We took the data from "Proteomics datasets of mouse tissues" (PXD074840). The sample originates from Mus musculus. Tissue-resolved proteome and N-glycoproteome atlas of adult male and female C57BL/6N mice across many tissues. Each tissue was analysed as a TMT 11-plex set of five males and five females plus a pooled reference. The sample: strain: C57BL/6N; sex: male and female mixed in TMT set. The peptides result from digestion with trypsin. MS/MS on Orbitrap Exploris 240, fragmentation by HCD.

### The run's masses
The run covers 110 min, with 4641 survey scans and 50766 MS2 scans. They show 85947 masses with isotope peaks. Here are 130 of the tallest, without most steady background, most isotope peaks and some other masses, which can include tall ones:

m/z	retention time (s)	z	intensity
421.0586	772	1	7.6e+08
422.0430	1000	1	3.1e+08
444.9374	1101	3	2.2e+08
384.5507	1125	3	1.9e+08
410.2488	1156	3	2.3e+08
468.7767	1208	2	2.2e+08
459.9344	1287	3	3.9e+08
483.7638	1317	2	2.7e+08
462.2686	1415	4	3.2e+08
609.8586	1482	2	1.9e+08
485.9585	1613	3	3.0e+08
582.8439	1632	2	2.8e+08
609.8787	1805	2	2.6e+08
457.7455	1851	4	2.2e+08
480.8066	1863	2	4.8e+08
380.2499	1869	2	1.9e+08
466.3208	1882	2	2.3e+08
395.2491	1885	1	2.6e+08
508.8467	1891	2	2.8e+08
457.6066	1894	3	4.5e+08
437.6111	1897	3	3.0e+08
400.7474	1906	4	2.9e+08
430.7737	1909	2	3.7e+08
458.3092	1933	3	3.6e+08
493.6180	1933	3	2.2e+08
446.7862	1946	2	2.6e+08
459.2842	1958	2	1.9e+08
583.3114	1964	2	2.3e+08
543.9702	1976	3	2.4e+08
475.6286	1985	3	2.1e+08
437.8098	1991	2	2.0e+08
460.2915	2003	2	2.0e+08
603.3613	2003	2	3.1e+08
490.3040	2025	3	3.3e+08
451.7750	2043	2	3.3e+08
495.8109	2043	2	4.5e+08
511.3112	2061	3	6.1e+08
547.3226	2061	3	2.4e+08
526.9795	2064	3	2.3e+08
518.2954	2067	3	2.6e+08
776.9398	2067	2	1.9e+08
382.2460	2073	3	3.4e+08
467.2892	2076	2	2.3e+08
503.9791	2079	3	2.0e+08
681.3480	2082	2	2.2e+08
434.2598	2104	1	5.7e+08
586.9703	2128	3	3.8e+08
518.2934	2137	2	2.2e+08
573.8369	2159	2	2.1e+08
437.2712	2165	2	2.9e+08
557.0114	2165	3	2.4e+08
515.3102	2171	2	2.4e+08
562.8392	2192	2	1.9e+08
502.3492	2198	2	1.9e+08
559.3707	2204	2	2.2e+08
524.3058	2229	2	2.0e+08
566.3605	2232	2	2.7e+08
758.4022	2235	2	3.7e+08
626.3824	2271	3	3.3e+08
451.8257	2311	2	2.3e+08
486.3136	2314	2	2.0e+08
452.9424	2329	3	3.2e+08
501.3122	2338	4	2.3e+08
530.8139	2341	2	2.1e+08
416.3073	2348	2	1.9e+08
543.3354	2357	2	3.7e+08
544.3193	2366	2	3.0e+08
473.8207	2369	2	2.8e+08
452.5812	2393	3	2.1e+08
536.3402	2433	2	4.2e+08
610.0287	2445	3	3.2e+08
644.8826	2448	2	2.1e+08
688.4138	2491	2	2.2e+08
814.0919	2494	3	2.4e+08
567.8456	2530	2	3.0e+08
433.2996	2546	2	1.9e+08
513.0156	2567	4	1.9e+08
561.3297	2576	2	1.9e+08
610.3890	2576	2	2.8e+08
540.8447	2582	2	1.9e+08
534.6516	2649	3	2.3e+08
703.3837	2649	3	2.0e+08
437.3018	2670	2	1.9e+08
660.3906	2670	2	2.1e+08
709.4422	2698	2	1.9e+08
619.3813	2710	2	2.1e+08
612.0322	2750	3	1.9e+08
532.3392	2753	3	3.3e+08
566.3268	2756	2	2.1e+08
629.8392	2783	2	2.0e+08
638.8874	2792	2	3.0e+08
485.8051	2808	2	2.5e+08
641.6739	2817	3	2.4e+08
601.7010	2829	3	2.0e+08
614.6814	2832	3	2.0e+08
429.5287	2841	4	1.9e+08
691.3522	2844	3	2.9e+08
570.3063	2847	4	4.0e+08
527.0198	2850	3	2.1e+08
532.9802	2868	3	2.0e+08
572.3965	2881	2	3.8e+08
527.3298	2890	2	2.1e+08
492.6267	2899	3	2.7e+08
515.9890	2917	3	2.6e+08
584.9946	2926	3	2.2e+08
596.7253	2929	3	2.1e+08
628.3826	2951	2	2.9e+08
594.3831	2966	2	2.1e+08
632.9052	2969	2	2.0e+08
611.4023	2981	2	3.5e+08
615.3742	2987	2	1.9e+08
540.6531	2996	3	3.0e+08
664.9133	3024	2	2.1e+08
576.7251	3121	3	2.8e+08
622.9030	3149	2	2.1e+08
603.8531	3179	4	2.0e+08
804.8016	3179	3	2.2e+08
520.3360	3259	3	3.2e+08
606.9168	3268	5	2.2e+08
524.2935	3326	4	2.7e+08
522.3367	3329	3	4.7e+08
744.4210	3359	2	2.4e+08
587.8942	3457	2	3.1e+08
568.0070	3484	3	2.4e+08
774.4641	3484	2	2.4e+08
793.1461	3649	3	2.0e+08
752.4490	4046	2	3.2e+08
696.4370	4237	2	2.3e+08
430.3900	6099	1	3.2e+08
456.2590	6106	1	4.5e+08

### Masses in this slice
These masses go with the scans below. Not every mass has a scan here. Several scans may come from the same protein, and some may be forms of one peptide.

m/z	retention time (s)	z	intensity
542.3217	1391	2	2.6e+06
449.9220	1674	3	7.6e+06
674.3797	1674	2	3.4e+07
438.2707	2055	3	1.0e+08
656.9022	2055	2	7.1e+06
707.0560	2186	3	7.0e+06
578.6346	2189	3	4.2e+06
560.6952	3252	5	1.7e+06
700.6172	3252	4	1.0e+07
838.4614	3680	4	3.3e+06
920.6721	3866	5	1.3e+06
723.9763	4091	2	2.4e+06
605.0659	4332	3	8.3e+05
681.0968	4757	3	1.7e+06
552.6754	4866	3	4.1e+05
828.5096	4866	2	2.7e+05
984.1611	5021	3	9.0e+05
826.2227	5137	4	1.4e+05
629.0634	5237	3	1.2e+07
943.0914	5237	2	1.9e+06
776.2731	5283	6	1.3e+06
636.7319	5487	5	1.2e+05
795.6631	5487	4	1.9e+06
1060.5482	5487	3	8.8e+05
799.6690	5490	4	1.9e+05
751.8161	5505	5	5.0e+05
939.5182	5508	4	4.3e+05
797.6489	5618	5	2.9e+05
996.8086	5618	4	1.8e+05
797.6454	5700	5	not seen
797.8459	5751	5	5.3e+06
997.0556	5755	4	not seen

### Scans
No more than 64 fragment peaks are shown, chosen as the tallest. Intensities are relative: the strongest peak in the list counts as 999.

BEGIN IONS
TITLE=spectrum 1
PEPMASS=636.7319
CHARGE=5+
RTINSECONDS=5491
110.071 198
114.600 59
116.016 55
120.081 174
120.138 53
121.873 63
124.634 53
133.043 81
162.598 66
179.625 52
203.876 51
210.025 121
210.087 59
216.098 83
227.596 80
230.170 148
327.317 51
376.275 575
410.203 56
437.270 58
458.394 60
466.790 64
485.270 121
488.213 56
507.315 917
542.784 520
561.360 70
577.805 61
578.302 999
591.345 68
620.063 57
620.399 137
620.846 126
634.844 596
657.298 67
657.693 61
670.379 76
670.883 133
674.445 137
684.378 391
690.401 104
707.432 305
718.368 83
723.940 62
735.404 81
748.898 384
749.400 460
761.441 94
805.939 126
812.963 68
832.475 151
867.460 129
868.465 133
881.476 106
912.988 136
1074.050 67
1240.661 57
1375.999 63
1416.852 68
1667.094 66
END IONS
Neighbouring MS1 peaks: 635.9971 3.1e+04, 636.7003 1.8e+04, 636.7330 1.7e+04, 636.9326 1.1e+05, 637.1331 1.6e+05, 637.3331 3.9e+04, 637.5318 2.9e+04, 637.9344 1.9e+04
Leading candidate: (+229.16)-FEALAAHDALVELSGAMNTAAC(+57.02)SLMK(+229.16) - 99%
Fragment assignments:
110.071	immonium H
120.081	immonium F
133.043	immonium C(cam)
216.098	int. NT
230.170	tag ion
376.275	y1
485.270	b7++
507.315	y2
542.784	b8++
578.302	b9++
620.399	y3
634.844	b10++
684.378	b11++
690.401	b4
707.432	y4
748.898	b12++
749.400	b12++ isotope
761.441	b5
832.475	b6
867.460	y5
868.465	b15-H2O++
912.988	b16++

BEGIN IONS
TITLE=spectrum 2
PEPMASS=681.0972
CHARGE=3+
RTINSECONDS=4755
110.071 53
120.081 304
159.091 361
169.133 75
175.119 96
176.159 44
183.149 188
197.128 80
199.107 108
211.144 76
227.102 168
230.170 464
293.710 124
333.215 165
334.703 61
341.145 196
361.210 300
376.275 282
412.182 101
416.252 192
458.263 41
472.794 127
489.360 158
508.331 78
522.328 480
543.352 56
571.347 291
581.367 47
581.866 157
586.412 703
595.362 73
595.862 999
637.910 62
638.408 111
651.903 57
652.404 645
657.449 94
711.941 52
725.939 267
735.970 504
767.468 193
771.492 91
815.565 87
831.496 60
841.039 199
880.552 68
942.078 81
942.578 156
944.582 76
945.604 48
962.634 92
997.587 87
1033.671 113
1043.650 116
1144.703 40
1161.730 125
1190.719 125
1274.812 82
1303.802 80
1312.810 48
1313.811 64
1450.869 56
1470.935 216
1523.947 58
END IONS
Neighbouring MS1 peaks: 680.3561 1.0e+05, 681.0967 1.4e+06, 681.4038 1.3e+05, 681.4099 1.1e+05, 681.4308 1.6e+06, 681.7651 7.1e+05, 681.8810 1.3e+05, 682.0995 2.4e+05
Leading candidate: (+229.16)-MPIPVIQAFGILK(+229.16)R - 99%
Fragment assignments:
120.081	immonium F
175.119	y1
230.170	tag ion
333.215	a1
361.210	b1
458.263	b2
543.352	a3
571.347	b3
581.367	y8++
637.910	y9++
735.970	y11++
767.468	b5
815.565	y5
841.039	y13++
880.552	b6
945.604	y6-NH3
962.634	y6
1033.671	y7
1144.703	y8-NH3
1161.730	y8
1274.812	y9
1470.935	y11

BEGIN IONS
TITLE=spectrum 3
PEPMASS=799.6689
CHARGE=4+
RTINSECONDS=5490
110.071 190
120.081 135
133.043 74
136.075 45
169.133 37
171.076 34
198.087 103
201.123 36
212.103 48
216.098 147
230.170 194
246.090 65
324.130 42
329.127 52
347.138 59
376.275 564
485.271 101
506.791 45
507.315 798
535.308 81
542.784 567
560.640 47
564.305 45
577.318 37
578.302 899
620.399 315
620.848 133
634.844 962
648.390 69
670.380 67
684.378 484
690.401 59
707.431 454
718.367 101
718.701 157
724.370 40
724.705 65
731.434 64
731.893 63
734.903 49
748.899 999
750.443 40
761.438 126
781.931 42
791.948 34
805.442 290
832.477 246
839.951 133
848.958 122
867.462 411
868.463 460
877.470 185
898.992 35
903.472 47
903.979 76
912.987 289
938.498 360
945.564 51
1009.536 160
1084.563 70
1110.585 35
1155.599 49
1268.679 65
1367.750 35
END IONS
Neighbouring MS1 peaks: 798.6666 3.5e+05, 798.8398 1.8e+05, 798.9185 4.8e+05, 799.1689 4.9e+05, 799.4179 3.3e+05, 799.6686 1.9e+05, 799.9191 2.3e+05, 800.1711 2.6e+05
Compared with scan 1, the neutral mass is about 16.02 Da heavier. Recurring here: that scan's b11++, b12++, b16++, y1, y2, y3, y4 and y5.
Leading candidate: (+229.16)-FEALAAHDALVELSGAM(+15.99)NTAAC(+57.02)SLMK(+229.16) - 90%
Fragment assignments:
110.071	immonium H
120.081	immonium F
133.043	immonium C(cam)
198.087	int. NT-H2O
201.123	int. LS
216.098	int. NT
230.170	tag ion
324.130	int. AHD
376.275	y1
485.271	b7++
507.315	y2
542.784	b8++
577.318	b3
578.302	b9++
620.399	y3
634.844	b10++
684.378	b11++
690.401	b4
707.431	y4
748.899	b12++
761.438	b5
805.442	b13++
832.477	b6
839.951	b14-H2O++
848.958	b14++
867.462	y5
868.463	b15-H2O++
877.470	b15++
903.979	b16-H2O++
912.987	b16++
938.498	y6
1009.536	y7
1084.563	b8
1110.585	y8
1155.599	b9
1268.679	b10
1367.750	b11

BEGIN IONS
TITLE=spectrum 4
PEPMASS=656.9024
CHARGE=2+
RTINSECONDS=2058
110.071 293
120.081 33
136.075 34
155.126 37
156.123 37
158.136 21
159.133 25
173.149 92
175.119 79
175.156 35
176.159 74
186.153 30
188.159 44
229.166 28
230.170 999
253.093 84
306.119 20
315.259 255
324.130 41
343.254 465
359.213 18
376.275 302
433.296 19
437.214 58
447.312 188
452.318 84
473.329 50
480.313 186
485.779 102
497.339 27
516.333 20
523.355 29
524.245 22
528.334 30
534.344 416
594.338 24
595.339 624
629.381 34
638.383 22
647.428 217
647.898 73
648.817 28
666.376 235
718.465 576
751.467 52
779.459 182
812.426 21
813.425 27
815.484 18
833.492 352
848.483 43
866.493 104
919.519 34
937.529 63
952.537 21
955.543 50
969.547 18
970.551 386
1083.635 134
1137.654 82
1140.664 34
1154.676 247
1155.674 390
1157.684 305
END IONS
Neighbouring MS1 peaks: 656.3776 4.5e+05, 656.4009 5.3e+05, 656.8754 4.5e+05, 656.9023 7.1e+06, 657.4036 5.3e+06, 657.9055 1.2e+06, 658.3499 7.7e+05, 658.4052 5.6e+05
Leading candidate: (+229.16)-LHDALSAK(+229.16) - 99%
Fragment assignments:
110.071	immonium H
230.170	tag ion
253.093	int. HD
315.259	a1
324.130	int. HDA
343.254	b1
376.275	y1
437.214	int. HDAL
447.312	y2
452.318	a2
480.313	b2
485.779	y7++
516.333	y3-H2O
534.344	y3
595.339	b3
638.383	a4
647.428	y4
647.898	prec-H2O++
666.376	b4
718.465	y5
751.467	a5
779.459	b5
815.484	y6-H2O
833.492	y6
848.483	b6-H2O
866.493	b6
919.519	b7-H2O
937.529	b7
952.537	y7-H2O
970.551	y7

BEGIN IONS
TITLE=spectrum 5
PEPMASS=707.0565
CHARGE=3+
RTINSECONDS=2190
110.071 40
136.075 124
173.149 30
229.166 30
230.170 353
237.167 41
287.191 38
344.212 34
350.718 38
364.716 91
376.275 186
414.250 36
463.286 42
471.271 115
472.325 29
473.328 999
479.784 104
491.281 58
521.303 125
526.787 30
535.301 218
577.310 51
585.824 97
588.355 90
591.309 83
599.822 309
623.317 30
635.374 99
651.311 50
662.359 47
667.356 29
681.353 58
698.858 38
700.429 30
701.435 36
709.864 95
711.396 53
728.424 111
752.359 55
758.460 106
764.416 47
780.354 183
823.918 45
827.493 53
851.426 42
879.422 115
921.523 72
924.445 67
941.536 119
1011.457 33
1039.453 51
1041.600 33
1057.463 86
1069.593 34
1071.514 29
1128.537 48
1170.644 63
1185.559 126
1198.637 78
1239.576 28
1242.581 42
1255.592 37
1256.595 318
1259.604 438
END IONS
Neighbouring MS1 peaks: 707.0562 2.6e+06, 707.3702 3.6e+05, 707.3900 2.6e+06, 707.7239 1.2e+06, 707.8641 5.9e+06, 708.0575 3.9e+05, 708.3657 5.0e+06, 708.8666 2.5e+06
Leading candidate: (+229.16)-RAAAEVNQEYGLDPK(+229.16) - 99%
Fragment assignments:
136.075	immonium Y
230.170	tag ion
237.167	y2++
364.716	b5++
376.275	y1
414.250	b6++
471.271	b7++
473.328	y2
526.787	b8-NH3++
535.301	b8++
588.355	y3
591.309	b9-NH3++
599.822	b9++
681.353	b10++
700.429	a5
701.435	y4
709.864	b11++
711.396	b5-NH3
728.424	b5
758.460	y5
823.918	b13++
827.493	b6
921.523	y6
941.536	b7
1041.600	a8
1069.593	b8
1170.644	a9
1198.637	b9

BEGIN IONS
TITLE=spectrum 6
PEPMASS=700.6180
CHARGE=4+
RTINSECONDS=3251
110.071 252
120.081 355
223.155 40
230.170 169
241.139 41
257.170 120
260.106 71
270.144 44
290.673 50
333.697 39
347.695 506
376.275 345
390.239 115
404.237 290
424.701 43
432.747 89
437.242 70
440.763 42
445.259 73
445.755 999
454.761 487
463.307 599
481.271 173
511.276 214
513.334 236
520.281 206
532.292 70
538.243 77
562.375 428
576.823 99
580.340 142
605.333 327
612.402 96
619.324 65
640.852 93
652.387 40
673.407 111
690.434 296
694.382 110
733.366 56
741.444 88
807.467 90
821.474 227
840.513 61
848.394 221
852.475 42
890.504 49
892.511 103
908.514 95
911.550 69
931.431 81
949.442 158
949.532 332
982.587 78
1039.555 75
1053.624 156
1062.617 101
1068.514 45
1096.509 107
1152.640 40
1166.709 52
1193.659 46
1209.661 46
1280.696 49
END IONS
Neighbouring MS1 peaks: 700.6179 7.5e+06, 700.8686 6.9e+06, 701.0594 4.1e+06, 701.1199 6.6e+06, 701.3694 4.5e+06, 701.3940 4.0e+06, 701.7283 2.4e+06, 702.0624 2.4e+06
Leading candidate: (+229.16)-SQSSNDTFPTAMHIAAAVEVHK(+229.16) - 99%
Fragment assignments:
110.071	immonium H
120.081	immonium F
230.170	tag ion
257.170	y2++
270.144	int. PTA
376.275	y1
445.259	b2
513.334	y2
532.292	b3
538.243	int. PTAMH
612.402	y3
619.324	b4
652.387	y10++
733.366	b5
741.444	y4
840.513	y5
848.394	b6
852.475	y14++
911.550	y6
931.431	b7-H2O
949.442	b7
982.587	y7
1053.624	y8
1068.514	a8
1096.509	b8
1166.709	y9
Apparently also in the isolation window: (+229.16)-GGHVNLTMLGAMQVSK(+229.16) (3+, m/z 701.06): y2 463.307, b3 481.271, y3 562.375, b4 580.340, y4 690.434, b5 694.382, b6 807.467, y5 821.474, y6 892.511, b7 908.514, y7 949.532, b8 1039.555, y8 1062.617, b9 1152.640, y9 1193.659, b10 1209.661, b11 1280.696

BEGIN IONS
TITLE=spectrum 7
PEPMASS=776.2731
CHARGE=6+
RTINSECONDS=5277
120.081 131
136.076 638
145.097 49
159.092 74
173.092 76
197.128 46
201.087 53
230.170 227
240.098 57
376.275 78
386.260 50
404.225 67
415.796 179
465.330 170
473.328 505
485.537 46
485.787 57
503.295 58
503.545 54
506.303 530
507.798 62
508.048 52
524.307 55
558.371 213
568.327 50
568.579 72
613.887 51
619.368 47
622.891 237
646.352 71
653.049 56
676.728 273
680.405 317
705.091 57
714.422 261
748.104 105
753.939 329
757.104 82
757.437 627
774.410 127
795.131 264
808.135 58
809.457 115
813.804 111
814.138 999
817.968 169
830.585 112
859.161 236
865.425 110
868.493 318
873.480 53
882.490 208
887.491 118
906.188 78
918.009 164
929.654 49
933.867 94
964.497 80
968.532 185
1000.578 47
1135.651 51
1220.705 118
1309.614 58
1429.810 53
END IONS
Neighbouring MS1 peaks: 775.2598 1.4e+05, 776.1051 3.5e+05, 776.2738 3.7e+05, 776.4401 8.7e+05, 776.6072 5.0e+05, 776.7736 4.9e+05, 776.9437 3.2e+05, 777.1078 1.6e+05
Leading candidate: (+229.16)-TAHK(+229.16)N(+0.98)GSTLK(+229.16)ETAIELGYLTAEQFDEWVK(+229.16)PK(+229.16) via the M+1 peak - 90%
Fragment assignments:
120.081	immonium F
136.076	immonium Y
145.097	int. TA-CO
159.092	immonium W
173.092	int. TA
201.087	int. AE
230.170	tag ion
376.275	y1
415.796	y3++
465.330	y4++
473.328	y2
506.303	b5++
558.371	y5++
613.887	y6-H2O++
619.368	b11+++
622.891	y6++
653.049	b12+++
676.728	b13+++
680.405	y7++
714.422	b14+++
753.939	y8++
757.437	b15+++
795.131	b16+++
809.457	y9-NH3++
814.138	b17+++
817.968	y9++
830.585	y3
868.493	b18+++
873.480	y10-H2O++
882.490	y10++
906.188	b19+++
918.009	y11++
929.654	y4
968.532	y12++
1135.651	b15++
1220.705	b17++

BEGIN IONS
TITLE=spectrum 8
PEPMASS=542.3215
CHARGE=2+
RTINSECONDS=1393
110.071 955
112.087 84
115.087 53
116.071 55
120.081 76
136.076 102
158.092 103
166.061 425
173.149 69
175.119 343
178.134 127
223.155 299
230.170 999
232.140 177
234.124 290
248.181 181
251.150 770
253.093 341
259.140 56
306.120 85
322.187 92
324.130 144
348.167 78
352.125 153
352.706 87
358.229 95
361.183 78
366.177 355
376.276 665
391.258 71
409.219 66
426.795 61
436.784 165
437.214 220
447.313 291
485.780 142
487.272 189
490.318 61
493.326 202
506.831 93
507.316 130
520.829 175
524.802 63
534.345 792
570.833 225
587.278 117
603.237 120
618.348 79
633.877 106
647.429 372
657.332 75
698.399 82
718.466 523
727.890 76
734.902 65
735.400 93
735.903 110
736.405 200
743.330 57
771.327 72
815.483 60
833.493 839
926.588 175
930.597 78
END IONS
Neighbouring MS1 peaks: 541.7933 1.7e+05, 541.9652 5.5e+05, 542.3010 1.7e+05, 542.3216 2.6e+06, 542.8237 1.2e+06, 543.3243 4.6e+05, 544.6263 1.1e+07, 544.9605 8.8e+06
Compared with scan 4, the neutral mass is about 229.16 Da lighter. Recurring here: scan 4's y1, y2, y3, y4, y5, y6 and y7++. Moved by the same mass: that scan's b2 to 251.150, b3 to 366.177, b4 to 437.214.
Leading candidate: LHDALSAK(+229.16) - 99%
Fragment assignments:
110.071	immonium H
223.155	a2
230.170	tag ion
251.150	b2
253.093	int. HD
324.130	int. HDA
348.167	b3-H2O
366.177	b3
376.276	y1
409.219	a4
437.214	b4
447.313	y2
485.780	y7++
534.345	y3
647.429	y4
718.466	y5
815.483	y6-H2O
833.493	y6

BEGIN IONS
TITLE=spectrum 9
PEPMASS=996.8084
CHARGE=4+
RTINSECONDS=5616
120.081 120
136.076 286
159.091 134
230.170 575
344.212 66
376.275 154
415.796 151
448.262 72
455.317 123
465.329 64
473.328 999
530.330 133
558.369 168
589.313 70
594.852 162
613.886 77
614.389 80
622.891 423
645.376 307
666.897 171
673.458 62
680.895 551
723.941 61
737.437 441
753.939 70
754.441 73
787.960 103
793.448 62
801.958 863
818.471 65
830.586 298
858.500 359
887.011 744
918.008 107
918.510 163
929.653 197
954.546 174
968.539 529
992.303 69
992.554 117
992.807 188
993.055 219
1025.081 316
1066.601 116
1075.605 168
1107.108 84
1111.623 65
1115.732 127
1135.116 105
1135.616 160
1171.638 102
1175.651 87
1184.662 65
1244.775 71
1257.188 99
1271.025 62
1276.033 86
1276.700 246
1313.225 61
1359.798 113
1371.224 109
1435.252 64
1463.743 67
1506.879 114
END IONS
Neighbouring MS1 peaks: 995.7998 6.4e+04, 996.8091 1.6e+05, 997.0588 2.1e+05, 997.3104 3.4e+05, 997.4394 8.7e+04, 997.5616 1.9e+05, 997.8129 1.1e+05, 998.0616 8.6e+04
Leading candidate: (+229.16)-NGSTLK(+229.16)ETAIELGYLTAEQFDEWVK(+229.16)PK(+229.16) - 99%
Fragment assignments:
120.081	immonium F
136.076	immonium Y
159.091	immonium W
230.170	tag ion
344.212	b1
376.275	y1
415.796	y3++
455.317	y2-H2O
465.329	y4++
473.328	y2
530.330	b6++
558.369	y5++
589.313	b4
594.852	b7++
613.886	y6-H2O++
614.389	y6-H2O++ isotope
622.891	y6++
645.376	b8++
680.895	b9++
737.437	b10++
753.939	y8++
754.441	y8++ isotope
793.448	b11-NH3++
801.958	b11++
830.586	y3
858.500	b12++
887.011	b13++
918.008	y11++
918.510	y11++ isotope
929.653	y4
968.539	b14++
992.303	prec-H2O++++
992.554	prec-NH3++++
992.807	prec-NH3++++ isotope
993.055	prec-NH3++++ 2nd isotope
1025.081	b15++
1066.601	b16-H2O++
1075.605	b16++
1115.732	y5
1135.116	y15++
1135.616	y15++ isotope
1175.651	b18++
1244.775	y6
1359.798	y7
1435.252	b22++
1506.879	y8

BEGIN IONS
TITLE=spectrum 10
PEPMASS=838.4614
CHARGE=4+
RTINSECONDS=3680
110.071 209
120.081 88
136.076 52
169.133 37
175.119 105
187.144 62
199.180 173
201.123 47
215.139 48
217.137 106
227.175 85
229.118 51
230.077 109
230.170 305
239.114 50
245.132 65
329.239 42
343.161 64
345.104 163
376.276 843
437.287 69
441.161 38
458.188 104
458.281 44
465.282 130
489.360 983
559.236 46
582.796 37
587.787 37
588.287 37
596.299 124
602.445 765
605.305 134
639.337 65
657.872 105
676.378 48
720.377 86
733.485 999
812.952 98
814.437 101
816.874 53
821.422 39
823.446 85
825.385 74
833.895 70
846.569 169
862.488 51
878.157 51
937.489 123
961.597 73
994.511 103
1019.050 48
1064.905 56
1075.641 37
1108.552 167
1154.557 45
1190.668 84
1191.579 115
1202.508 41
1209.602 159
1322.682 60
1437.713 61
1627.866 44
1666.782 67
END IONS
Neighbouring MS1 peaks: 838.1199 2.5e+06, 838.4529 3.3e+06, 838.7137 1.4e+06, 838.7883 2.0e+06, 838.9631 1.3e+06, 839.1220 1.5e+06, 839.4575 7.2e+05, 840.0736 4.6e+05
Leading candidate: (+229.16)-VEFDTFGELK(+229.16)VPTDK(+229.16)YYGAQTVR - 90%
Fragment assignments:
120.081	immonium F
136.076	immonium Y
175.119	y1
230.170	tag ion
329.239	b1
458.281	b2
657.872	y9++
720.377	b4
812.952	b10++
814.437	y12++
821.422	b5
862.488	b11++
1019.050	b14++
1154.557	b8
1627.866	y12

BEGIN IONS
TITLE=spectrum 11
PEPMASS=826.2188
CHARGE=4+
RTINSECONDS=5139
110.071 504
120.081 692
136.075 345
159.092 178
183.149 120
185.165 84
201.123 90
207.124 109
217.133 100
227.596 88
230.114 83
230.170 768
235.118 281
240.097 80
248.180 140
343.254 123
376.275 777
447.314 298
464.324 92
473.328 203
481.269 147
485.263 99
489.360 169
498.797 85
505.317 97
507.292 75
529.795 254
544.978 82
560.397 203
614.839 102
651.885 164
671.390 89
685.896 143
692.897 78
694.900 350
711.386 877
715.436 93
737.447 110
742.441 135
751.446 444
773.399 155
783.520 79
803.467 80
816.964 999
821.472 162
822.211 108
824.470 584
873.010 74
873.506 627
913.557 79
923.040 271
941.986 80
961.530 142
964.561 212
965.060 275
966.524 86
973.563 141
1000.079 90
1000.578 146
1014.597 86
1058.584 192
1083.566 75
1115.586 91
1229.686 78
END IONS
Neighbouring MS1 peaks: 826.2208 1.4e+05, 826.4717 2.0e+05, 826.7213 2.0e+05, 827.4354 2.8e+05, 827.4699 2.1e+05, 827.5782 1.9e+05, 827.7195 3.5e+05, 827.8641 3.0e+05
Leading candidate: (+229.16)-INK(+229.16)LMNESLMLVTALNPHIGYDK(+229.16) - 99%
Fragment assignments:
110.071	immonium H
136.075	immonium Y
201.123	int. SL
207.124	int. PH-CO
230.170	tag ion
235.118	int. PH
343.254	b1
376.275	y1
464.324	b4++
481.269	y6++
529.795	y7++
685.896	b8-H2O++
694.900	b8++
711.386	y4
742.441	b9-H2O++
751.446	b9++
816.964	b10++
824.470	y5
873.506	b11++
923.040	b12++
961.530	y6
964.561	b13-H2O++
965.060	b13-H2O++ isotope
973.563	b13++
1000.079	b14-H2O++
1000.578	b14-NH3++
1058.584	y7

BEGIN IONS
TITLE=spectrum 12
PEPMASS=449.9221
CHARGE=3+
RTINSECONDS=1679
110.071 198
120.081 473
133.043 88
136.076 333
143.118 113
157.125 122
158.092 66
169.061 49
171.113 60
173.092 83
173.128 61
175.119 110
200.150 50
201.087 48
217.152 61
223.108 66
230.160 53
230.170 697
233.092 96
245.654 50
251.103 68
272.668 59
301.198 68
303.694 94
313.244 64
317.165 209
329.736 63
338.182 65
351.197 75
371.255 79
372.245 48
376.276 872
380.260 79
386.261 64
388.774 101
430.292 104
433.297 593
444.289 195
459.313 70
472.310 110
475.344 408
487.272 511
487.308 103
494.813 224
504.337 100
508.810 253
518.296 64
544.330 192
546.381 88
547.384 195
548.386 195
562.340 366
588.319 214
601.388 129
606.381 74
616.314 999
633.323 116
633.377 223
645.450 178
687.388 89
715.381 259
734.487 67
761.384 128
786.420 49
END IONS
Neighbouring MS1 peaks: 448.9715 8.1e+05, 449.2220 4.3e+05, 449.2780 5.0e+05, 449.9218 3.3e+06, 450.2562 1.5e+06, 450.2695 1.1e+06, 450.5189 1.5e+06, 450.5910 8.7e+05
Leading candidate: (+229.16)-AADEVAEGK(+229.16) - 99%
Fragment assignments:
217.152	y2++
230.170	tag ion
272.668	y3-H2O++
372.245	b2
376.276	y1
433.297	y2
487.272	b3
544.330	y3-H2O
562.340	y3
588.319	a4
616.314	b4
633.377	y4
687.388	a5
715.381	b5
786.420	b6

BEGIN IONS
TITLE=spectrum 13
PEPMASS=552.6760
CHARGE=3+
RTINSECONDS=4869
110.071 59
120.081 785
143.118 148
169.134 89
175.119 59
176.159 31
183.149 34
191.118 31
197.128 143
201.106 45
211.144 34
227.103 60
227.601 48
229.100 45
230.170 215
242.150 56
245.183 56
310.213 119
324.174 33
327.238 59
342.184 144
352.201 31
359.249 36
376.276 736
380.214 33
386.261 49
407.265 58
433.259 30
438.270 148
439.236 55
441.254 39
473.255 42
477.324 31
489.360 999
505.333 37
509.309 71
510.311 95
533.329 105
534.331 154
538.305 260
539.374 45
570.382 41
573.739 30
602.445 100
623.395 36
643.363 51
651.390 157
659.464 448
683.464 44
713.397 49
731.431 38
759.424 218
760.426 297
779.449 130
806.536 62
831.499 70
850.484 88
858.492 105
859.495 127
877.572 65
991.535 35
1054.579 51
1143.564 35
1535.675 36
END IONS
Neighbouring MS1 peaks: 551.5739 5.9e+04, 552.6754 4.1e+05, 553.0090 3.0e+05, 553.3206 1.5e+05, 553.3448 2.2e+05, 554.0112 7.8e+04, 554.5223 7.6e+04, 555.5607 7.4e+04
Leading candidate: MPIPVIQAFGILK(+229.16) - 99%
Fragment assignments:
120.081	immonium F
169.134	int. PV-CO
183.149	int. PI-CO
197.128	int. PV
201.106	a2
211.144	int. PI
229.100	b2
230.170	tag ion
242.150	int. IQ
245.183	y2++
310.213	int. IPV
324.174	b3-H2O
342.184	b3
359.249	y1-NH3
376.276	y1
407.265	int. PIPV
438.270	int. PVIQ
439.236	b4
489.360	y2
509.309	int. PVIQA
510.311	a5
538.305	b5
602.445	y3
623.395	a6
651.390	b6
659.464	y4
779.449	b7
806.536	y5
850.484	b8
877.572	y6
1054.579	b10

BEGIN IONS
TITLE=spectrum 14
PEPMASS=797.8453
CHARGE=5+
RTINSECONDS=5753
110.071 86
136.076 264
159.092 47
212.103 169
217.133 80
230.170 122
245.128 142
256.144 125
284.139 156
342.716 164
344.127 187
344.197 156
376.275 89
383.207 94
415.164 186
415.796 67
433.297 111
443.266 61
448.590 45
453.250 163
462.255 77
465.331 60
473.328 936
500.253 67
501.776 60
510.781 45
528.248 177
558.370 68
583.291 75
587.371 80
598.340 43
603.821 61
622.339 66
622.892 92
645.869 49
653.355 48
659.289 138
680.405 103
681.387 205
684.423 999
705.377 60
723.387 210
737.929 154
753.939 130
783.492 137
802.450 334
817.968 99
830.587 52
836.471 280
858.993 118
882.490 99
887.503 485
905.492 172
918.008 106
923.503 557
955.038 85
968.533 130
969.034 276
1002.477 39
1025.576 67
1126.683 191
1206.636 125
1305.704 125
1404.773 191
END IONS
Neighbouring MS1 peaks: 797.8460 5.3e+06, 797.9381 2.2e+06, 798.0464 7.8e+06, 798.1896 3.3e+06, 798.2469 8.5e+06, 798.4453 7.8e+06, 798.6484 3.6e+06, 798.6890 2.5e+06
Compared with scan 9, the neutral mass is about 0.99 Da heavier. Recurring here: scan 9's y2, y3, y3++, y4++, y5++, y6++, y8++ and y11++. Moved by the same mass, divided by the ion's charge: scan 9's b8++ to 645.869, b9++ to 681.387, b10++ to 737.929, b11++ to 802.450, b12++ to 858.993.
Leading candidate: (+229.16)-N(+0.98)GSTLK(+229.16)ETAIELGYLTAEQFDEWVK(+229.16)PK(+229.16) - 95%
Fragment assignments:
136.076	immonium Y
159.092	immonium W
230.170	tag ion
376.275	y1
415.796	y3++
465.331	y4++
473.328	y2
558.370	y5++
622.892	y6++
645.869	b8++
680.405	y7++
681.387	b9++
737.929	b10++
753.939	y8++
802.450	b11++
817.968	y9++
830.587	y3
858.993	b12++
882.490	y10++
887.503	b13++
918.008	y11++
968.533	y12++
969.034	b14++
1025.576	b15++

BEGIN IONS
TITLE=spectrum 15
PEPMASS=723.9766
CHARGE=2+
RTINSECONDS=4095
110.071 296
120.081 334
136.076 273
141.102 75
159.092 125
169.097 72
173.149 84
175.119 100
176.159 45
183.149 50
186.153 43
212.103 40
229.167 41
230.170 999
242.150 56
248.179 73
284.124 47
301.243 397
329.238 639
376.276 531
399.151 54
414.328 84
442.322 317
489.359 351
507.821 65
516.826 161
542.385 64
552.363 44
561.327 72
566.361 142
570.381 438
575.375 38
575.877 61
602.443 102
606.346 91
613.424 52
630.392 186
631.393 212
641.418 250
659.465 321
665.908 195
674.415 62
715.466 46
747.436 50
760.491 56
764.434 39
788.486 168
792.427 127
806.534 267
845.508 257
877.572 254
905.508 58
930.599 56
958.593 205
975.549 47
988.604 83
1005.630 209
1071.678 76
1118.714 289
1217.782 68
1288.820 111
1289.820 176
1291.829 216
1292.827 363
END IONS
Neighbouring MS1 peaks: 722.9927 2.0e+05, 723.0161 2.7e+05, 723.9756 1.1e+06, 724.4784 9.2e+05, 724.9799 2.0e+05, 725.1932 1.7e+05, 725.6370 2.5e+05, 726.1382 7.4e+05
Compared with scan 13, the neutral mass is about 209.07 Da lighter. Recurring here: that scan's y1, y2, y3, y4, y5 and y6. Moved by the same mass: scan 13's b5 to 329.238 (b1 here), b6 to 442.322 (b2 here), b7 to 570.381 (b3 here), b8 to 641.418 (b4 here), b10 to 845.508 (b6 here).
Leading candidate: (+229.16)-VIQAFGILK(+229.16) - 99%
Fragment assignments:
120.081	immonium F
230.170	tag ion
242.150	int. IQ
301.243	a1
329.238	b1
376.276	y1
414.328	a2
442.322	b2
489.359	y2
542.385	a3
570.381	b3
602.443	y3
613.424	a4
641.418	b4
659.465	y4
715.466	prec-NH3++
760.491	a5
788.486	b5
806.534	y5
845.508	b6
877.572	y6
930.599	a7
958.593	b7
988.604	y7-NH3
1005.630	y7
1071.678	b8
1118.714	y8

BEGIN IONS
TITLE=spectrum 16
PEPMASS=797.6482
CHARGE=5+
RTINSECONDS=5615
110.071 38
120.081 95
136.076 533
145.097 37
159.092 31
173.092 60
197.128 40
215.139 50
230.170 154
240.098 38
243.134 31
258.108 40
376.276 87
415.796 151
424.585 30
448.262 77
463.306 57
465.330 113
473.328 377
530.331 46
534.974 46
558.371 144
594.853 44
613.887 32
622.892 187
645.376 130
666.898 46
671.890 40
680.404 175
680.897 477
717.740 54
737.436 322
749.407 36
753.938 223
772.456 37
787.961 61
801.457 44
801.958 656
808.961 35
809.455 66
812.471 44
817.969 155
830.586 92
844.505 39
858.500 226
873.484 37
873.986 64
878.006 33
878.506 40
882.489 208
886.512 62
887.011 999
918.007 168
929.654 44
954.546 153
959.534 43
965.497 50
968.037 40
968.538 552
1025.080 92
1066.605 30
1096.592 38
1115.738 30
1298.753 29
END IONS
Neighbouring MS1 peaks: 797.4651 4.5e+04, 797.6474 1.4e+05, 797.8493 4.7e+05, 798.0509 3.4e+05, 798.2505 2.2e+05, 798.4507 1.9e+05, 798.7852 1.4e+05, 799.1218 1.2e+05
Same neutral mass as scan 9, in a different charge state and at about the same time. The peaks in common include scan 9's y3++, y4, y4++, y5, y5++, y6++, y8++ and y11++.
Leading candidate: (+229.16)-NGSTLK(+229.16)ETAIELGYLTAEQFDEWVK(+229.16)PK(+229.16) - 99%
Fragment assignments:
120.081	immonium F
136.076	immonium Y
145.097	int. TA-CO
159.092	immonium W
173.092	int. TA
197.128	int. TL-H2O
215.139	int. TL
230.170	tag ion
240.098	int. EQ-H2O
243.134	int. IE
258.108	int. EQ
376.276	y1
415.796	y3++
465.330	y4++
473.328	y2
530.331	b6++
558.371	y5++
594.853	b7++
613.887	y6-H2O++
622.892	y6++
645.376	b8++
671.890	b9-H2O++
680.404	y7++
680.897	b9++
737.436	b10++
753.938	y8++
772.456	int. EWVK(+229.16)
801.958	b11++
808.961	y9-H2O++
809.455	y9-NH3++
817.969	y9++
830.586	y3
858.500	b12++
873.484	y10-H2O++
873.986	y10-H2O++ isotope
878.006	b13-H2O++
878.506	b13-H2O++ isotope
882.489	y10++
887.011	b13++
918.007	y11++
929.654	y4
959.534	b14-H2O++
968.538	b14++
1025.080	b15++
1066.605	b16-H2O++
1115.738	y5

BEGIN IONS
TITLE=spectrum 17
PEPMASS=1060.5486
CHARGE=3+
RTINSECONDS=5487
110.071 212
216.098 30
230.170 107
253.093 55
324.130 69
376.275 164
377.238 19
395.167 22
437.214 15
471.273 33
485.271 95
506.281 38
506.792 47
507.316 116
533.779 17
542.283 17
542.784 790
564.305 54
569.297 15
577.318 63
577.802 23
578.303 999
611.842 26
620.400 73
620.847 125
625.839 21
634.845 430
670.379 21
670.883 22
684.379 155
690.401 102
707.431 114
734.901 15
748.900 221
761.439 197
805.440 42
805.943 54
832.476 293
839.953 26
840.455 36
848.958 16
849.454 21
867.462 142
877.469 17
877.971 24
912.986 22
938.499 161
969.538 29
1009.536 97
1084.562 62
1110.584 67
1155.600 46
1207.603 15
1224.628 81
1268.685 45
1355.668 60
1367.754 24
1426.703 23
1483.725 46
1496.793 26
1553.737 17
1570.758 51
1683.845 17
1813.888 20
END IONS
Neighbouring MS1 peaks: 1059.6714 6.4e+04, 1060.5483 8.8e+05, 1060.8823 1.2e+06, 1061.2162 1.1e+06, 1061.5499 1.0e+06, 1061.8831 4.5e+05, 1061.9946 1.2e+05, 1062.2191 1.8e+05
The same neutral mass as scan 1, at another charge and at about the same time. The peaks in common include that scan's b11++, b12++, b16++, y1, y2, y3, y4 and y5.
Leading candidate: (+229.16)-FEALAAHDALVELSGAMNTAAC(+57.02)SLMK(+229.16) - 99%
Fragment assignments:
110.071	immonium H
216.098	int. NT
230.170	tag ion
253.093	int. HD
324.130	int. AHD
376.275	y1
377.238	b1
395.167	int. AAHD
437.214	int. HDAL
485.271	b7++
506.281	b2
507.316	y2
533.779	b8-H2O++
542.784	b8++
569.297	b9-H2O++
577.318	b3
578.303	b9++
620.400	y3
625.839	b10-H2O++
634.845	b10++
684.379	b11++
690.401	b4
707.431	y4
748.900	b12++
761.439	b5
805.440	b13++
805.943	b13++ isotope
832.476	b6
839.953	b14-H2O++
840.455	b14-H2O++ isotope
848.958	b14++
849.454	y5-H2O
867.462	y5
877.469	b15++
877.971	b15++ isotope
912.986	b16++
938.499	y6
969.538	b7
1009.536	y7
1084.562	b8
1110.584	y8
1155.600	b9
1207.603	y9-NH3
1224.628	y9
1268.685	b10
1355.668	y10
1367.754	b11
1426.703	y11
1483.725	y12
1496.793	b12
1553.737	y13-NH3
1570.758	y13
1683.845	y14

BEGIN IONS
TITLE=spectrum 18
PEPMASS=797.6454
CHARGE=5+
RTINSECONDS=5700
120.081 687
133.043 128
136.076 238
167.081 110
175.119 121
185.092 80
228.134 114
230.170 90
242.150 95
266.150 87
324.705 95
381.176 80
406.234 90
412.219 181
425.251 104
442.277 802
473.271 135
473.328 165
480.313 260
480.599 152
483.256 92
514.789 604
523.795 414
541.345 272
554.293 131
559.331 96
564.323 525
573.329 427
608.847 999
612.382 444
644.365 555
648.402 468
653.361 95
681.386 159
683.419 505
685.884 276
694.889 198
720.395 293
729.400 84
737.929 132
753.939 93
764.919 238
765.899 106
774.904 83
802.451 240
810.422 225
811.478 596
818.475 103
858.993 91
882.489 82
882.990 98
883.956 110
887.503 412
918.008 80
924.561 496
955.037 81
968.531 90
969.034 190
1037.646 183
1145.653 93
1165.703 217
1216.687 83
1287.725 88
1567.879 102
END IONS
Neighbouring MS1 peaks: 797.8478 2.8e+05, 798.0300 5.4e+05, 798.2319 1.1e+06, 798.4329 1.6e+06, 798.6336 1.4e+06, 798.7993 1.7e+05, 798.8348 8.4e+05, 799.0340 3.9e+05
Same neutral mass as scan 9, in a different charge state. The peaks in common include that scan's y2, y8++ and y11++.
Leading candidate: (+229.16)-NGSTLK(+229.16)ETAIELGYLTAEQFDEWVK(+229.16)PK(+229.16) - 60%
Fragment assignments:
120.081	immonium F
136.076	immonium Y
230.170	tag ion
473.328	y2
753.939	y8++
882.489	y10++
882.990	y10++ isotope
918.008	y11++
Apparently also in the isolation window: (+229.16)-LHPAPEATVAATC(+57.02)AFPSVQAAVDSTVQILQAAVPVAR (5+, m/z 798.03): y1 175.119, y4 442.277, b2 480.313, y5 541.345, y6 612.382, b4 648.402, y7 683.419, y8 811.478, y9 924.561, y10 1037.646, b9 1145.653, y11 1165.703, b10 1216.687, b11 1287.725, y15 1567.879

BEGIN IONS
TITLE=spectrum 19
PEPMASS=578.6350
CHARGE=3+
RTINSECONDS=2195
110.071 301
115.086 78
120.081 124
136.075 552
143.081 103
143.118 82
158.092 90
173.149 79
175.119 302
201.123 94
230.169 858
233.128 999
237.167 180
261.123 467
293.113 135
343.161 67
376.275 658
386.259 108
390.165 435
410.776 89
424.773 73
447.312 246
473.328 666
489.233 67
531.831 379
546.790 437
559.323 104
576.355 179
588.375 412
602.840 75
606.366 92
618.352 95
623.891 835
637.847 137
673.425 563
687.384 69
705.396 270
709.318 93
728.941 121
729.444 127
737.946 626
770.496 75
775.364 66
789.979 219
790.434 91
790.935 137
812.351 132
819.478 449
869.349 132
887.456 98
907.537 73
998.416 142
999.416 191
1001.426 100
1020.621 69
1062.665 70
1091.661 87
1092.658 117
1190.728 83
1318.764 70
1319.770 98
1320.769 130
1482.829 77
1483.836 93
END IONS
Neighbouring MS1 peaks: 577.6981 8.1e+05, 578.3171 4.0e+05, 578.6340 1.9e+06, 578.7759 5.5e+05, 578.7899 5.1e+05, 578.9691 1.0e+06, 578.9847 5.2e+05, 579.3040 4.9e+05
Against scan 5, the neutral mass is about 385.26 Da lighter. The peaks in common include scan 5's y1, y2 and y2++. Moved by the same mass: that scan's b5 to 343.161 (b4 here).
Leading candidate: AAAEVNQEYGLDPK(+229.16) - 55%
Fragment assignments:
115.086	a2
136.075	immonium Y
143.081	b2
230.169	tag ion
237.167	y2++
343.161	b4
376.275	y1
473.328	y2

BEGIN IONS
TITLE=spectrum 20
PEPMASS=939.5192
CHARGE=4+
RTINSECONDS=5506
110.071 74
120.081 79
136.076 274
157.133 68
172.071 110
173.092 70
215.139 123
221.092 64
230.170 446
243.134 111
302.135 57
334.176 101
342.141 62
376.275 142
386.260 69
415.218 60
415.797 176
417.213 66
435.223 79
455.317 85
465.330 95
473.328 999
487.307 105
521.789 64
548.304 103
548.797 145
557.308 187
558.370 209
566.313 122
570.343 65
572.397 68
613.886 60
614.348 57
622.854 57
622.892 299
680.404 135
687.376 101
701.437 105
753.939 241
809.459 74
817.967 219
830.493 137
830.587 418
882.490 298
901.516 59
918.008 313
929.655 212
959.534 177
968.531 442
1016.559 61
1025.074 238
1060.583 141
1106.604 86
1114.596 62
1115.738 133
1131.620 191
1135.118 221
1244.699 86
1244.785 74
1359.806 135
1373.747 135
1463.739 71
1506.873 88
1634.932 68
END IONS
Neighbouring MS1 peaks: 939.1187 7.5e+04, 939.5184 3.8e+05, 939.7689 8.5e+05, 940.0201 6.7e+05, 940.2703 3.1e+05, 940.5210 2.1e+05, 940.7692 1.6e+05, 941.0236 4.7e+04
Compared with scan 9, the neutral mass is about 229.16 Da lighter. Recurring here: that scan's y5++, y6, y6++, y7, y8, y8++, y11++ and y15++. Moved by the same mass, divided by the ion's charge: scan 9's b9++ to 566.313, b10++ to 622.854, b11++ to 687.376.
Leading candidate: NGSTLK(+229.16)ETAIELGYLTAEQFDEWVK(+229.16)PK(+229.16) - 99%
Fragment assignments:
120.081	immonium F
136.076	immonium Y
172.071	b2
173.092	int. TA
215.139	int. TL
221.092	int. GY
230.170	tag ion
243.134	int. IE
302.135	int. ETA
334.176	int. LGY
342.141	b4-H2O
376.275	y1
415.218	int. ETAI
415.797	y3++
435.223	int. GYLT
455.317	y2-H2O
465.330	y4++
473.328	y2
487.307	int. K(+229.16)E
521.789	b8-H2O++
557.308	b9-H2O++
558.370	y5++
566.313	b9++
572.397	int. TLK(+229.16)
613.886	y6-H2O++
614.348	b10-NH3++
622.854	b10++
622.892	y6++
680.404	y7++
687.376	b11++
701.437	int. TLK(+229.16)E
753.939	y8++
809.459	y9-NH3++
817.967	y9++
830.493	b6
830.587	y3
882.490	y10++
918.008	y11++
929.655	y4
959.534	b7
968.531	y12++
1016.559	y13-NH3++
1025.074	y13++
1060.583	b8
1106.604	y14++
1114.596	b9-NH3
1115.738	y5
1131.620	b9
1135.118	y15++
1244.699	b10
1244.785	y6
1359.806	y7
1373.747	b11
1506.873	y8
1634.932	y9

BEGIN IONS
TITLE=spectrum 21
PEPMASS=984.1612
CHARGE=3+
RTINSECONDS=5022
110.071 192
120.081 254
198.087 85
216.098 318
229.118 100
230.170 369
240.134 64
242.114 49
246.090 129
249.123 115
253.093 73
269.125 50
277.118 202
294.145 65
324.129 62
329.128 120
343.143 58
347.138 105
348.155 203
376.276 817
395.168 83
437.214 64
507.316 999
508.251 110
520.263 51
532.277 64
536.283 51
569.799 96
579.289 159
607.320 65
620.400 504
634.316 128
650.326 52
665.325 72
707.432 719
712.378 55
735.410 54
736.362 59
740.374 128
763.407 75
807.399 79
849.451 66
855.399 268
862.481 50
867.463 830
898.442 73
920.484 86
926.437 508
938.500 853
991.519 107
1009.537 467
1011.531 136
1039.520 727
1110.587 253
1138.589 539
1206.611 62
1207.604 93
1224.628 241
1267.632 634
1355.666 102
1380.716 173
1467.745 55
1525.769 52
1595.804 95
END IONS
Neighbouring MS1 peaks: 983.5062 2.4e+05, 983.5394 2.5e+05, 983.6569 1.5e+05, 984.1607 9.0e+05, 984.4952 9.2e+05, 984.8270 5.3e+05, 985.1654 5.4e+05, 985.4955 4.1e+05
Relative to scan 1, this peptide measures about 229.16 Da lighter. Shared peaks include that scan's y1, y2, y3, y4 and y5. Shifted by that mass, divided by the ion's charge: that scan's b5 to 532.277, b10++ to 520.263, b11++ to 569.799, b12++ to 634.316.
Leading candidate: FEALAAHDALVELSGAMNTAAC(+57.02)SLMK(+229.16) - 99%
Fragment assignments:
110.071	immonium H
120.081	immonium F
198.087	int. NT-H2O
216.098	int. NT
229.118	int. VE
230.170	tag ion
246.090	int. MN
249.123	a2
253.093	int. HD
277.118	b2
324.129	int. AHD
329.128	int. MNT-H2O
347.138	int. MNT
348.155	b3
376.276	y1
395.168	int. AAHD
437.214	int. HDAL
507.316	y2
520.263	b10++
532.277	b5
569.799	b11++
620.400	y3
634.316	b12++
707.432	y4
712.378	a7
740.374	b7
849.451	y5-H2O
855.399	b8
867.463	y5
898.442	a9
920.484	y6-H2O
926.437	b9
938.500	y6
991.519	y7-H2O
1009.537	y7
1011.531	a10
1039.520	b10
1110.587	y8
1138.589	b11
1206.611	y9-H2O
1207.604	y9-NH3
1224.628	y9
1267.632	b12
1355.666	y10
1380.716	b13
1467.745	b14
1595.804	b16

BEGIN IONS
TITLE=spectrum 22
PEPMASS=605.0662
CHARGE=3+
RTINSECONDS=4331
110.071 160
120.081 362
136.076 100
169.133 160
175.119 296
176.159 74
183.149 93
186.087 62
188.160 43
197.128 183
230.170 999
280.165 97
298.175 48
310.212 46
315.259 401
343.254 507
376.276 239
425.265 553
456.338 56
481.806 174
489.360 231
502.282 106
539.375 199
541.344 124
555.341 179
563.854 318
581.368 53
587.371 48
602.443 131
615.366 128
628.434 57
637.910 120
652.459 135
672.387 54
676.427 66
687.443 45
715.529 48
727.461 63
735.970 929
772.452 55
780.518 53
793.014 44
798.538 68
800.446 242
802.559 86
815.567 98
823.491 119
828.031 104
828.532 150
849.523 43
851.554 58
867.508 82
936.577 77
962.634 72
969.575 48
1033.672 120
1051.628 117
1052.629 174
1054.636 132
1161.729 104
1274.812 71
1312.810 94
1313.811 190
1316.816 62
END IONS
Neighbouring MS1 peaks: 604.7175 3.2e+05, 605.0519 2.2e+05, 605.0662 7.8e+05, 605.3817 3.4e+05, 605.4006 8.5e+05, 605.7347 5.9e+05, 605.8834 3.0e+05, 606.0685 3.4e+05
Compared with scan 2, the neutral mass is about 228.09 Da lighter. Recurring here: that scan's y5, y6, y7, y8, y8++, y9, y9++ and y11++. Shifted by that mass: that scan's b3 to 343.254 (b1 here), b5 to 539.375 (b3 here), b6 to 652.459 (b4 here).
Leading candidate: (+229.16)-IPVIQAFGILK(+229.16)R - 99%
Fragment assignments:
120.081	immonium F
175.119	y1
230.170	tag ion
310.212	int. PVI
315.259	a1
343.254	b1
539.375	b3
581.368	y8++
628.434	y3-NH3
637.910	y9++
652.459	b4
687.443	y10++
727.461	y11-NH3++
735.970	y11++
780.518	b5
798.538	y5-NH3
815.567	y5
851.554	b6
962.634	y6
1033.672	y7
1161.729	y8
1274.812	y9

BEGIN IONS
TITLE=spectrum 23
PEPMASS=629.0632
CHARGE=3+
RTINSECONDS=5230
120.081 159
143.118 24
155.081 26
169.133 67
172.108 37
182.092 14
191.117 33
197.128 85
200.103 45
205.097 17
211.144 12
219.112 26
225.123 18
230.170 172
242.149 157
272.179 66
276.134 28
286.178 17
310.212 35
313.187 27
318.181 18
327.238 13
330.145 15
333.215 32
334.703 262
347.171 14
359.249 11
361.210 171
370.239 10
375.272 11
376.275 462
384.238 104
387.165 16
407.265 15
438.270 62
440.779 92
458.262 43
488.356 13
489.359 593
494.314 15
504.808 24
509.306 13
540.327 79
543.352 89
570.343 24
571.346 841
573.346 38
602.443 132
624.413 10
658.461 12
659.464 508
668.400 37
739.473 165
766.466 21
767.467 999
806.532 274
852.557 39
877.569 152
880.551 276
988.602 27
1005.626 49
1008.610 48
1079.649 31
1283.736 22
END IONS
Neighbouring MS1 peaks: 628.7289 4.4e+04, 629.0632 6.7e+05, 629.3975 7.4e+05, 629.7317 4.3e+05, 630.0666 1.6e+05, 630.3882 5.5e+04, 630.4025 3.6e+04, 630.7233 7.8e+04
Against scan 13, the neutral mass is about 229.16 Da heavier. The peaks in common include scan 13's y1, y2, y3, y4, y5 and y6. Shifted by that mass: scan 13's b2 to 458.262, b3 to 571.346, b4 to 668.400, b5 to 767.467, b6 to 880.551.
Leading candidate: (+229.16)-MPIPVIQAFGILK(+229.16) - 99%
Fragment assignments:
120.081	immonium F
169.133	int. PV-CO
172.108	int. QA-CO
191.117	int. AF-CO
197.128	int. PV
200.103	int. QA
205.097	int. FG
211.144	int. PI
219.112	int. AF
230.170	tag ion
242.149	int. IQ
276.134	int. AFG
310.212	int. IPV
313.187	int. IQA
318.181	int. FGI
333.215	a1
347.171	int. QAF
359.249	y1-NH3
361.210	b1
376.275	y1
407.265	int. PIPV
438.270	int. PVIQ
458.262	b2
489.359	y2
509.306	int. PVIQA
543.352	a3
571.346	b3
602.443	y3
659.464	y4
668.400	b4
739.473	a5
767.467	b5
806.532	y5
852.557	a6
877.569	y6
880.551	b6
988.602	y7-NH3
1005.626	y7
1008.610	b7
1079.649	b8
1283.736	b10

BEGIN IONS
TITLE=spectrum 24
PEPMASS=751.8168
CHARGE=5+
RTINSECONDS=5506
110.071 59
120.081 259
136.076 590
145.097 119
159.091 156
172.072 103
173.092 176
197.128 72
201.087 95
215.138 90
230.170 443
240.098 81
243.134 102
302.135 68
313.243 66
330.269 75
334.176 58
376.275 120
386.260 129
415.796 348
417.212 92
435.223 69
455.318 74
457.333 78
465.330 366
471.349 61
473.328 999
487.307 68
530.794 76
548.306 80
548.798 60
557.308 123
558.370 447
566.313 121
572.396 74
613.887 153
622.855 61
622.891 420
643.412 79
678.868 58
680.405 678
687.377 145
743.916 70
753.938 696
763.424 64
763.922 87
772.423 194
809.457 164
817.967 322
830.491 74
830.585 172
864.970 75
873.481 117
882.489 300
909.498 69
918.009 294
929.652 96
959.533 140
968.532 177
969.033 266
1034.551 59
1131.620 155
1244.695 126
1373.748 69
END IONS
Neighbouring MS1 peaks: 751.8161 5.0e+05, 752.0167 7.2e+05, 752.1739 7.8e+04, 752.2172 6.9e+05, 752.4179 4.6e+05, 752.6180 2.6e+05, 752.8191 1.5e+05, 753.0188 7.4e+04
Same neutral mass as scan 20, at another charge and at about the same time. Recurring here: scan 20's y5++, y6++, y7++, y8++, y9++, y10++, y11++ and y12++.
Leading candidate: NGSTLK(+229.16)ETAIELGYLTAEQFDEWVK(+229.16)PK(+229.16) - 99%
Fragment assignments:
120.081	immonium F
136.076	immonium Y
145.097	int. TA-CO
159.091	immonium W
172.072	b2
173.092	int. TA
197.128	int. TL-H2O
201.087	int. AE
215.138	int. TL
230.170	tag ion
243.134	int. IE
302.135	int. ETA
334.176	int. LGY
376.275	y1
415.796	y3++
435.223	int. GYLT
455.318	y2-H2O
457.333	int. VK(+229.16)
465.330	y4++
471.349	int. LK(+229.16)
473.328	y2
487.307	int. K(+229.16)E
530.794	b8++
557.308	b9-H2O++
558.370	y5++
566.313	b9++
572.396	int. TLK(+229.16)
613.887	y6-H2O++
622.855	b10++
622.891	y6++
643.412	int. WVK(+229.16)
678.868	b11-NH3++
680.405	y7++
687.377	b11++
743.916	b12++
753.938	y8++
763.424	b13-H2O++
763.922	b13-NH3++
772.423	b13++
809.457	y9-NH3++
817.967	y9++
830.491	b6
830.585	y3
873.481	y10-H2O++
882.489	y10++
909.498	y11-NH3++
918.009	y11++
929.652	y4
959.533	b7
968.532	y12++
969.033	y12++ isotope
1131.620	b9
1244.695	b10
1373.748	b11

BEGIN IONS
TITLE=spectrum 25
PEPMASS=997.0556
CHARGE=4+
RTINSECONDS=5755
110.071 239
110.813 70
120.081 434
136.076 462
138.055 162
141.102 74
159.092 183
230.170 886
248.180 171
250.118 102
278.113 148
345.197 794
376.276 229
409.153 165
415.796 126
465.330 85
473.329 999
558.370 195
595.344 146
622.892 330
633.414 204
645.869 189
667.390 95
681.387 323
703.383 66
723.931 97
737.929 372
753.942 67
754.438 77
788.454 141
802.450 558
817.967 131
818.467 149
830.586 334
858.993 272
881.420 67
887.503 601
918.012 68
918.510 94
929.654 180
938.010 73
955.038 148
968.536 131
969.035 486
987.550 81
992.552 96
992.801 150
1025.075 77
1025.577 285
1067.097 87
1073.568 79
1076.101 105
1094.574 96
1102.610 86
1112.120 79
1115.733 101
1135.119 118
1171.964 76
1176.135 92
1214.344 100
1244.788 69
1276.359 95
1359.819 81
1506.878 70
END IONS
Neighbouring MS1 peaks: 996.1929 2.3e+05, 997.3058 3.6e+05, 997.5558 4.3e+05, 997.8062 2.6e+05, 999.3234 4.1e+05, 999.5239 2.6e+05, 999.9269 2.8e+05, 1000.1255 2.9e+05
The same neutral mass as scan 14, in a different charge state and at about the same time. The peaks in common include scan 14's y3++, y4++, y5++, y6++, y8++, y9++, y11++ and y12++.
Leading candidate: (+229.16)-N(+0.98)GSTLK(+229.16)ETAIELGYLTAEQFDEWVK(+229.16)PK(+229.16) - 99%
Fragment assignments:
120.081	immonium F
136.076	immonium Y
159.092	immonium W
230.170	tag ion
345.197	b1
376.276	y1
415.796	y3++
465.330	y4++
473.329	y2
558.370	y5++
595.344	b7++
622.892	y6++
645.869	b8++
681.387	b9++
703.383	b5
737.929	b10++
753.942	y8++
754.438	y8++ isotope
802.450	b11++
817.967	y9++
818.467	y9++ isotope
830.586	y3
858.993	b12++
887.503	b13++
918.012	y11++
918.510	y11++ isotope
929.654	y4
968.536	y12++
969.035	b14++
992.552	prec-H2O++++
992.801	prec-NH3++++
1025.075	y13++
1025.577	b15++
1067.097	b16-H2O++
1076.101	b16++
1102.610	b17-H2O++
1115.733	y5
1135.119	y15++
1176.135	b18++
1214.344	y26+++
1506.878	y8

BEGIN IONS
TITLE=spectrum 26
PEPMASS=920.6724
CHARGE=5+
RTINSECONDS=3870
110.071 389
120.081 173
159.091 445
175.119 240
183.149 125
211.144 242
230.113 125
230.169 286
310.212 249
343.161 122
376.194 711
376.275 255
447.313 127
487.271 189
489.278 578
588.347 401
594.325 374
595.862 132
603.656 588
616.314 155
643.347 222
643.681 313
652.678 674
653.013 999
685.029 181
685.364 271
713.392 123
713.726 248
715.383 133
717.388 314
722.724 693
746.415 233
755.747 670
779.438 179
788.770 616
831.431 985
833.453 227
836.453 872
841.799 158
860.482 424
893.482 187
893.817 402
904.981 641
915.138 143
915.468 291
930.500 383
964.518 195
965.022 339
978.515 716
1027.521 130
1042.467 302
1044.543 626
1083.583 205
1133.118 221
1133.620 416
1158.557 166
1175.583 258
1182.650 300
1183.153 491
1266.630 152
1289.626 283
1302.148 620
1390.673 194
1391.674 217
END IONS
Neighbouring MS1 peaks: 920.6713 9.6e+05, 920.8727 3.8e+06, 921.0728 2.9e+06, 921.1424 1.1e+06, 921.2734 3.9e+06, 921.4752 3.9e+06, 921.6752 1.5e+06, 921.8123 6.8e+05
Relative to scan 12, this peptide measures about 3251.58 Da heavier. The peaks in common include scan 12's b3, b4 and b5.
Leading candidate: (+229.16)-AADEVAEGK(+229.16)LNDHFPLVVWQTGSGTQTNMNVNEVISNR - 99%
Fragment assignments:
110.071	immonium H
120.081	immonium F
159.091	immonium W
175.119	y1
183.149	int. PL-CO
211.144	int. PL
230.113	int. QT
230.169	tag ion
310.212	int. PLV
343.161	int. LND
376.194	y3
487.271	b3
489.278	y4
588.347	y5
603.656	b13+++
616.314	b4
652.678	b14+++
653.013	b14+++ isotope
685.029	b15+++
685.364	b15+++ isotope
715.383	b5
717.388	y6
722.724	b16+++
755.747	b17+++
788.770	b18+++
831.431	y7
836.453	b12++
893.482	b20+++
893.817	b20+++ isotope
904.981	b13++
915.468	b7
930.500	y8
978.515	b14++
1027.521	y9-NH3
1044.543	y9
1083.583	b16++
1133.118	b17++
1133.620	b17++ isotope
1158.557	y10-NH3
1175.583	y10
1182.650	b18++
1183.153	b18++ isotope
1289.626	y11
1390.673	y12
1391.674	y12 isotope

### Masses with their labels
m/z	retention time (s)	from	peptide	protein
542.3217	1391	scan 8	LHDALSAK(+229.16)	Fh
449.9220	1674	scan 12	(+229.16)-AADEVAEGK(+229.16)	Fh
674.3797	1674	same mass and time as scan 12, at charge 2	(+229.16)-AADEVAEGK(+229.16)	Fh
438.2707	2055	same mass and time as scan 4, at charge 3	(+229.16)-LHDALSAK(+229.16)	Fh
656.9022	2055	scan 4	(+229.16)-LHDALSAK(+229.16)	Fh
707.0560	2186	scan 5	(+229.16)-RAAAEVNQEYGLDPK(+229.16)	Fh
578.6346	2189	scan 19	AAAEVNQEYGLDPK(+229.16) (uncertain)	Fh, if the peptide is right
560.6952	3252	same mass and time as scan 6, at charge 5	(+229.16)-SQSSNDTFPTAMHIAAAVEVHK(+229.16)	Fh
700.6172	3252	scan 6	(+229.16)-SQSSNDTFPTAMHIAAAVEVHK(+229.16)	Fh
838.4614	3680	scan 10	(+229.16)-VEFDTFGELK(+229.16)VPTDK(+229.16)YYGAQTVR	Fh
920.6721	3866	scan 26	(+229.16)-AADEVAEGK(+229.16)LNDHFPLVVWQTGSGTQTNMNVNEVISNR	Fh
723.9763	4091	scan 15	(+229.16)-VIQAFGILK(+229.16)	Fh
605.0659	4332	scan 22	(+229.16)-IPVIQAFGILK(+229.16)R	Fh
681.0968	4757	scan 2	(+229.16)-MPIPVIQAFGILK(+229.16)R	Fh
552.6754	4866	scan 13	MPIPVIQAFGILK(+229.16)	Fh
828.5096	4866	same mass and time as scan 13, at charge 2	MPIPVIQAFGILK(+229.16)	Fh
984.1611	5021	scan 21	FEALAAHDALVELSGAMNTAAC(+57.02)SLMK(+229.16)	Fh
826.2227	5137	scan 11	(+229.16)-INK(+229.16)LMNESLMLVTALNPHIGYDK(+229.16)	Fh
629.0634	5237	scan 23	(+229.16)-MPIPVIQAFGILK(+229.16)	Fh
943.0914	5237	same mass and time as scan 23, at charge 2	(+229.16)-MPIPVIQAFGILK(+229.16)	Fh
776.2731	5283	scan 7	(+229.16)-TAHK(+229.16)N(+0.98)GSTLK(+229.16)ETAIELGYLTAEQFDEWVK(+229.16)PK(+229.16) via the M+1 peak	Fh
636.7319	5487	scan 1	(+229.16)-FEALAAHDALVELSGAMNTAAC(+57.02)SLMK(+229.16)	Fh
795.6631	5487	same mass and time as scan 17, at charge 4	(+229.16)-FEALAAHDALVELSGAMNTAAC(+57.02)SLMK(+229.16)	Fh
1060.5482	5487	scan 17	(+229.16)-FEALAAHDALVELSGAMNTAAC(+57.02)SLMK(+229.16)	Fh
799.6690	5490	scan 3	(+229.16)-FEALAAHDALVELSGAM(+15.99)NTAAC(+57.02)SLMK(+229.16)	Fh
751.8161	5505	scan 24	NGSTLK(+229.16)ETAIELGYLTAEQFDEWVK(+229.16)PK(+229.16)	Fh
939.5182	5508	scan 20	NGSTLK(+229.16)ETAIELGYLTAEQFDEWVK(+229.16)PK(+229.16)	Fh
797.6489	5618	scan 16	(+229.16)-NGSTLK(+229.16)ETAIELGYLTAEQFDEWVK(+229.16)PK(+229.16)	Fh
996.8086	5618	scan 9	(+229.16)-NGSTLK(+229.16)ETAIELGYLTAEQFDEWVK(+229.16)PK(+229.16)	Fh
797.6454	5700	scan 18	(+229.16)-NGSTLK(+229.16)ETAIELGYLTAEQFDEWVK(+229.16)PK(+229.16) (uncertain)	Fh, if the peptide is right
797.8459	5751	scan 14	(+229.16)-N(+0.98)GSTLK(+229.16)ETAIELGYLTAEQFDEWVK(+229.16)PK(+229.16)	Fh
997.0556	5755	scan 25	(+229.16)-N(+0.98)GSTLK(+229.16)ETAIELGYLTAEQFDEWVK(+229.16)PK(+229.16)	Fh

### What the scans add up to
- Scans 1, 2, 3, 4, 5, 6, 7, 8, 9, 10, 11, 12, 13, 14, 15, 16, 17, 20, 21, 22, 23, 24, 25 and 26: 14 peptides of Fumarate hydratase, mitochondrial (Fh, P97807). These scans cover residues 49-71, 85-112, 120-157, 181-202, 211-218, 309-334, 442-464 and 471-501 of its 507 residues. Scans 18 and 19 may belong here too.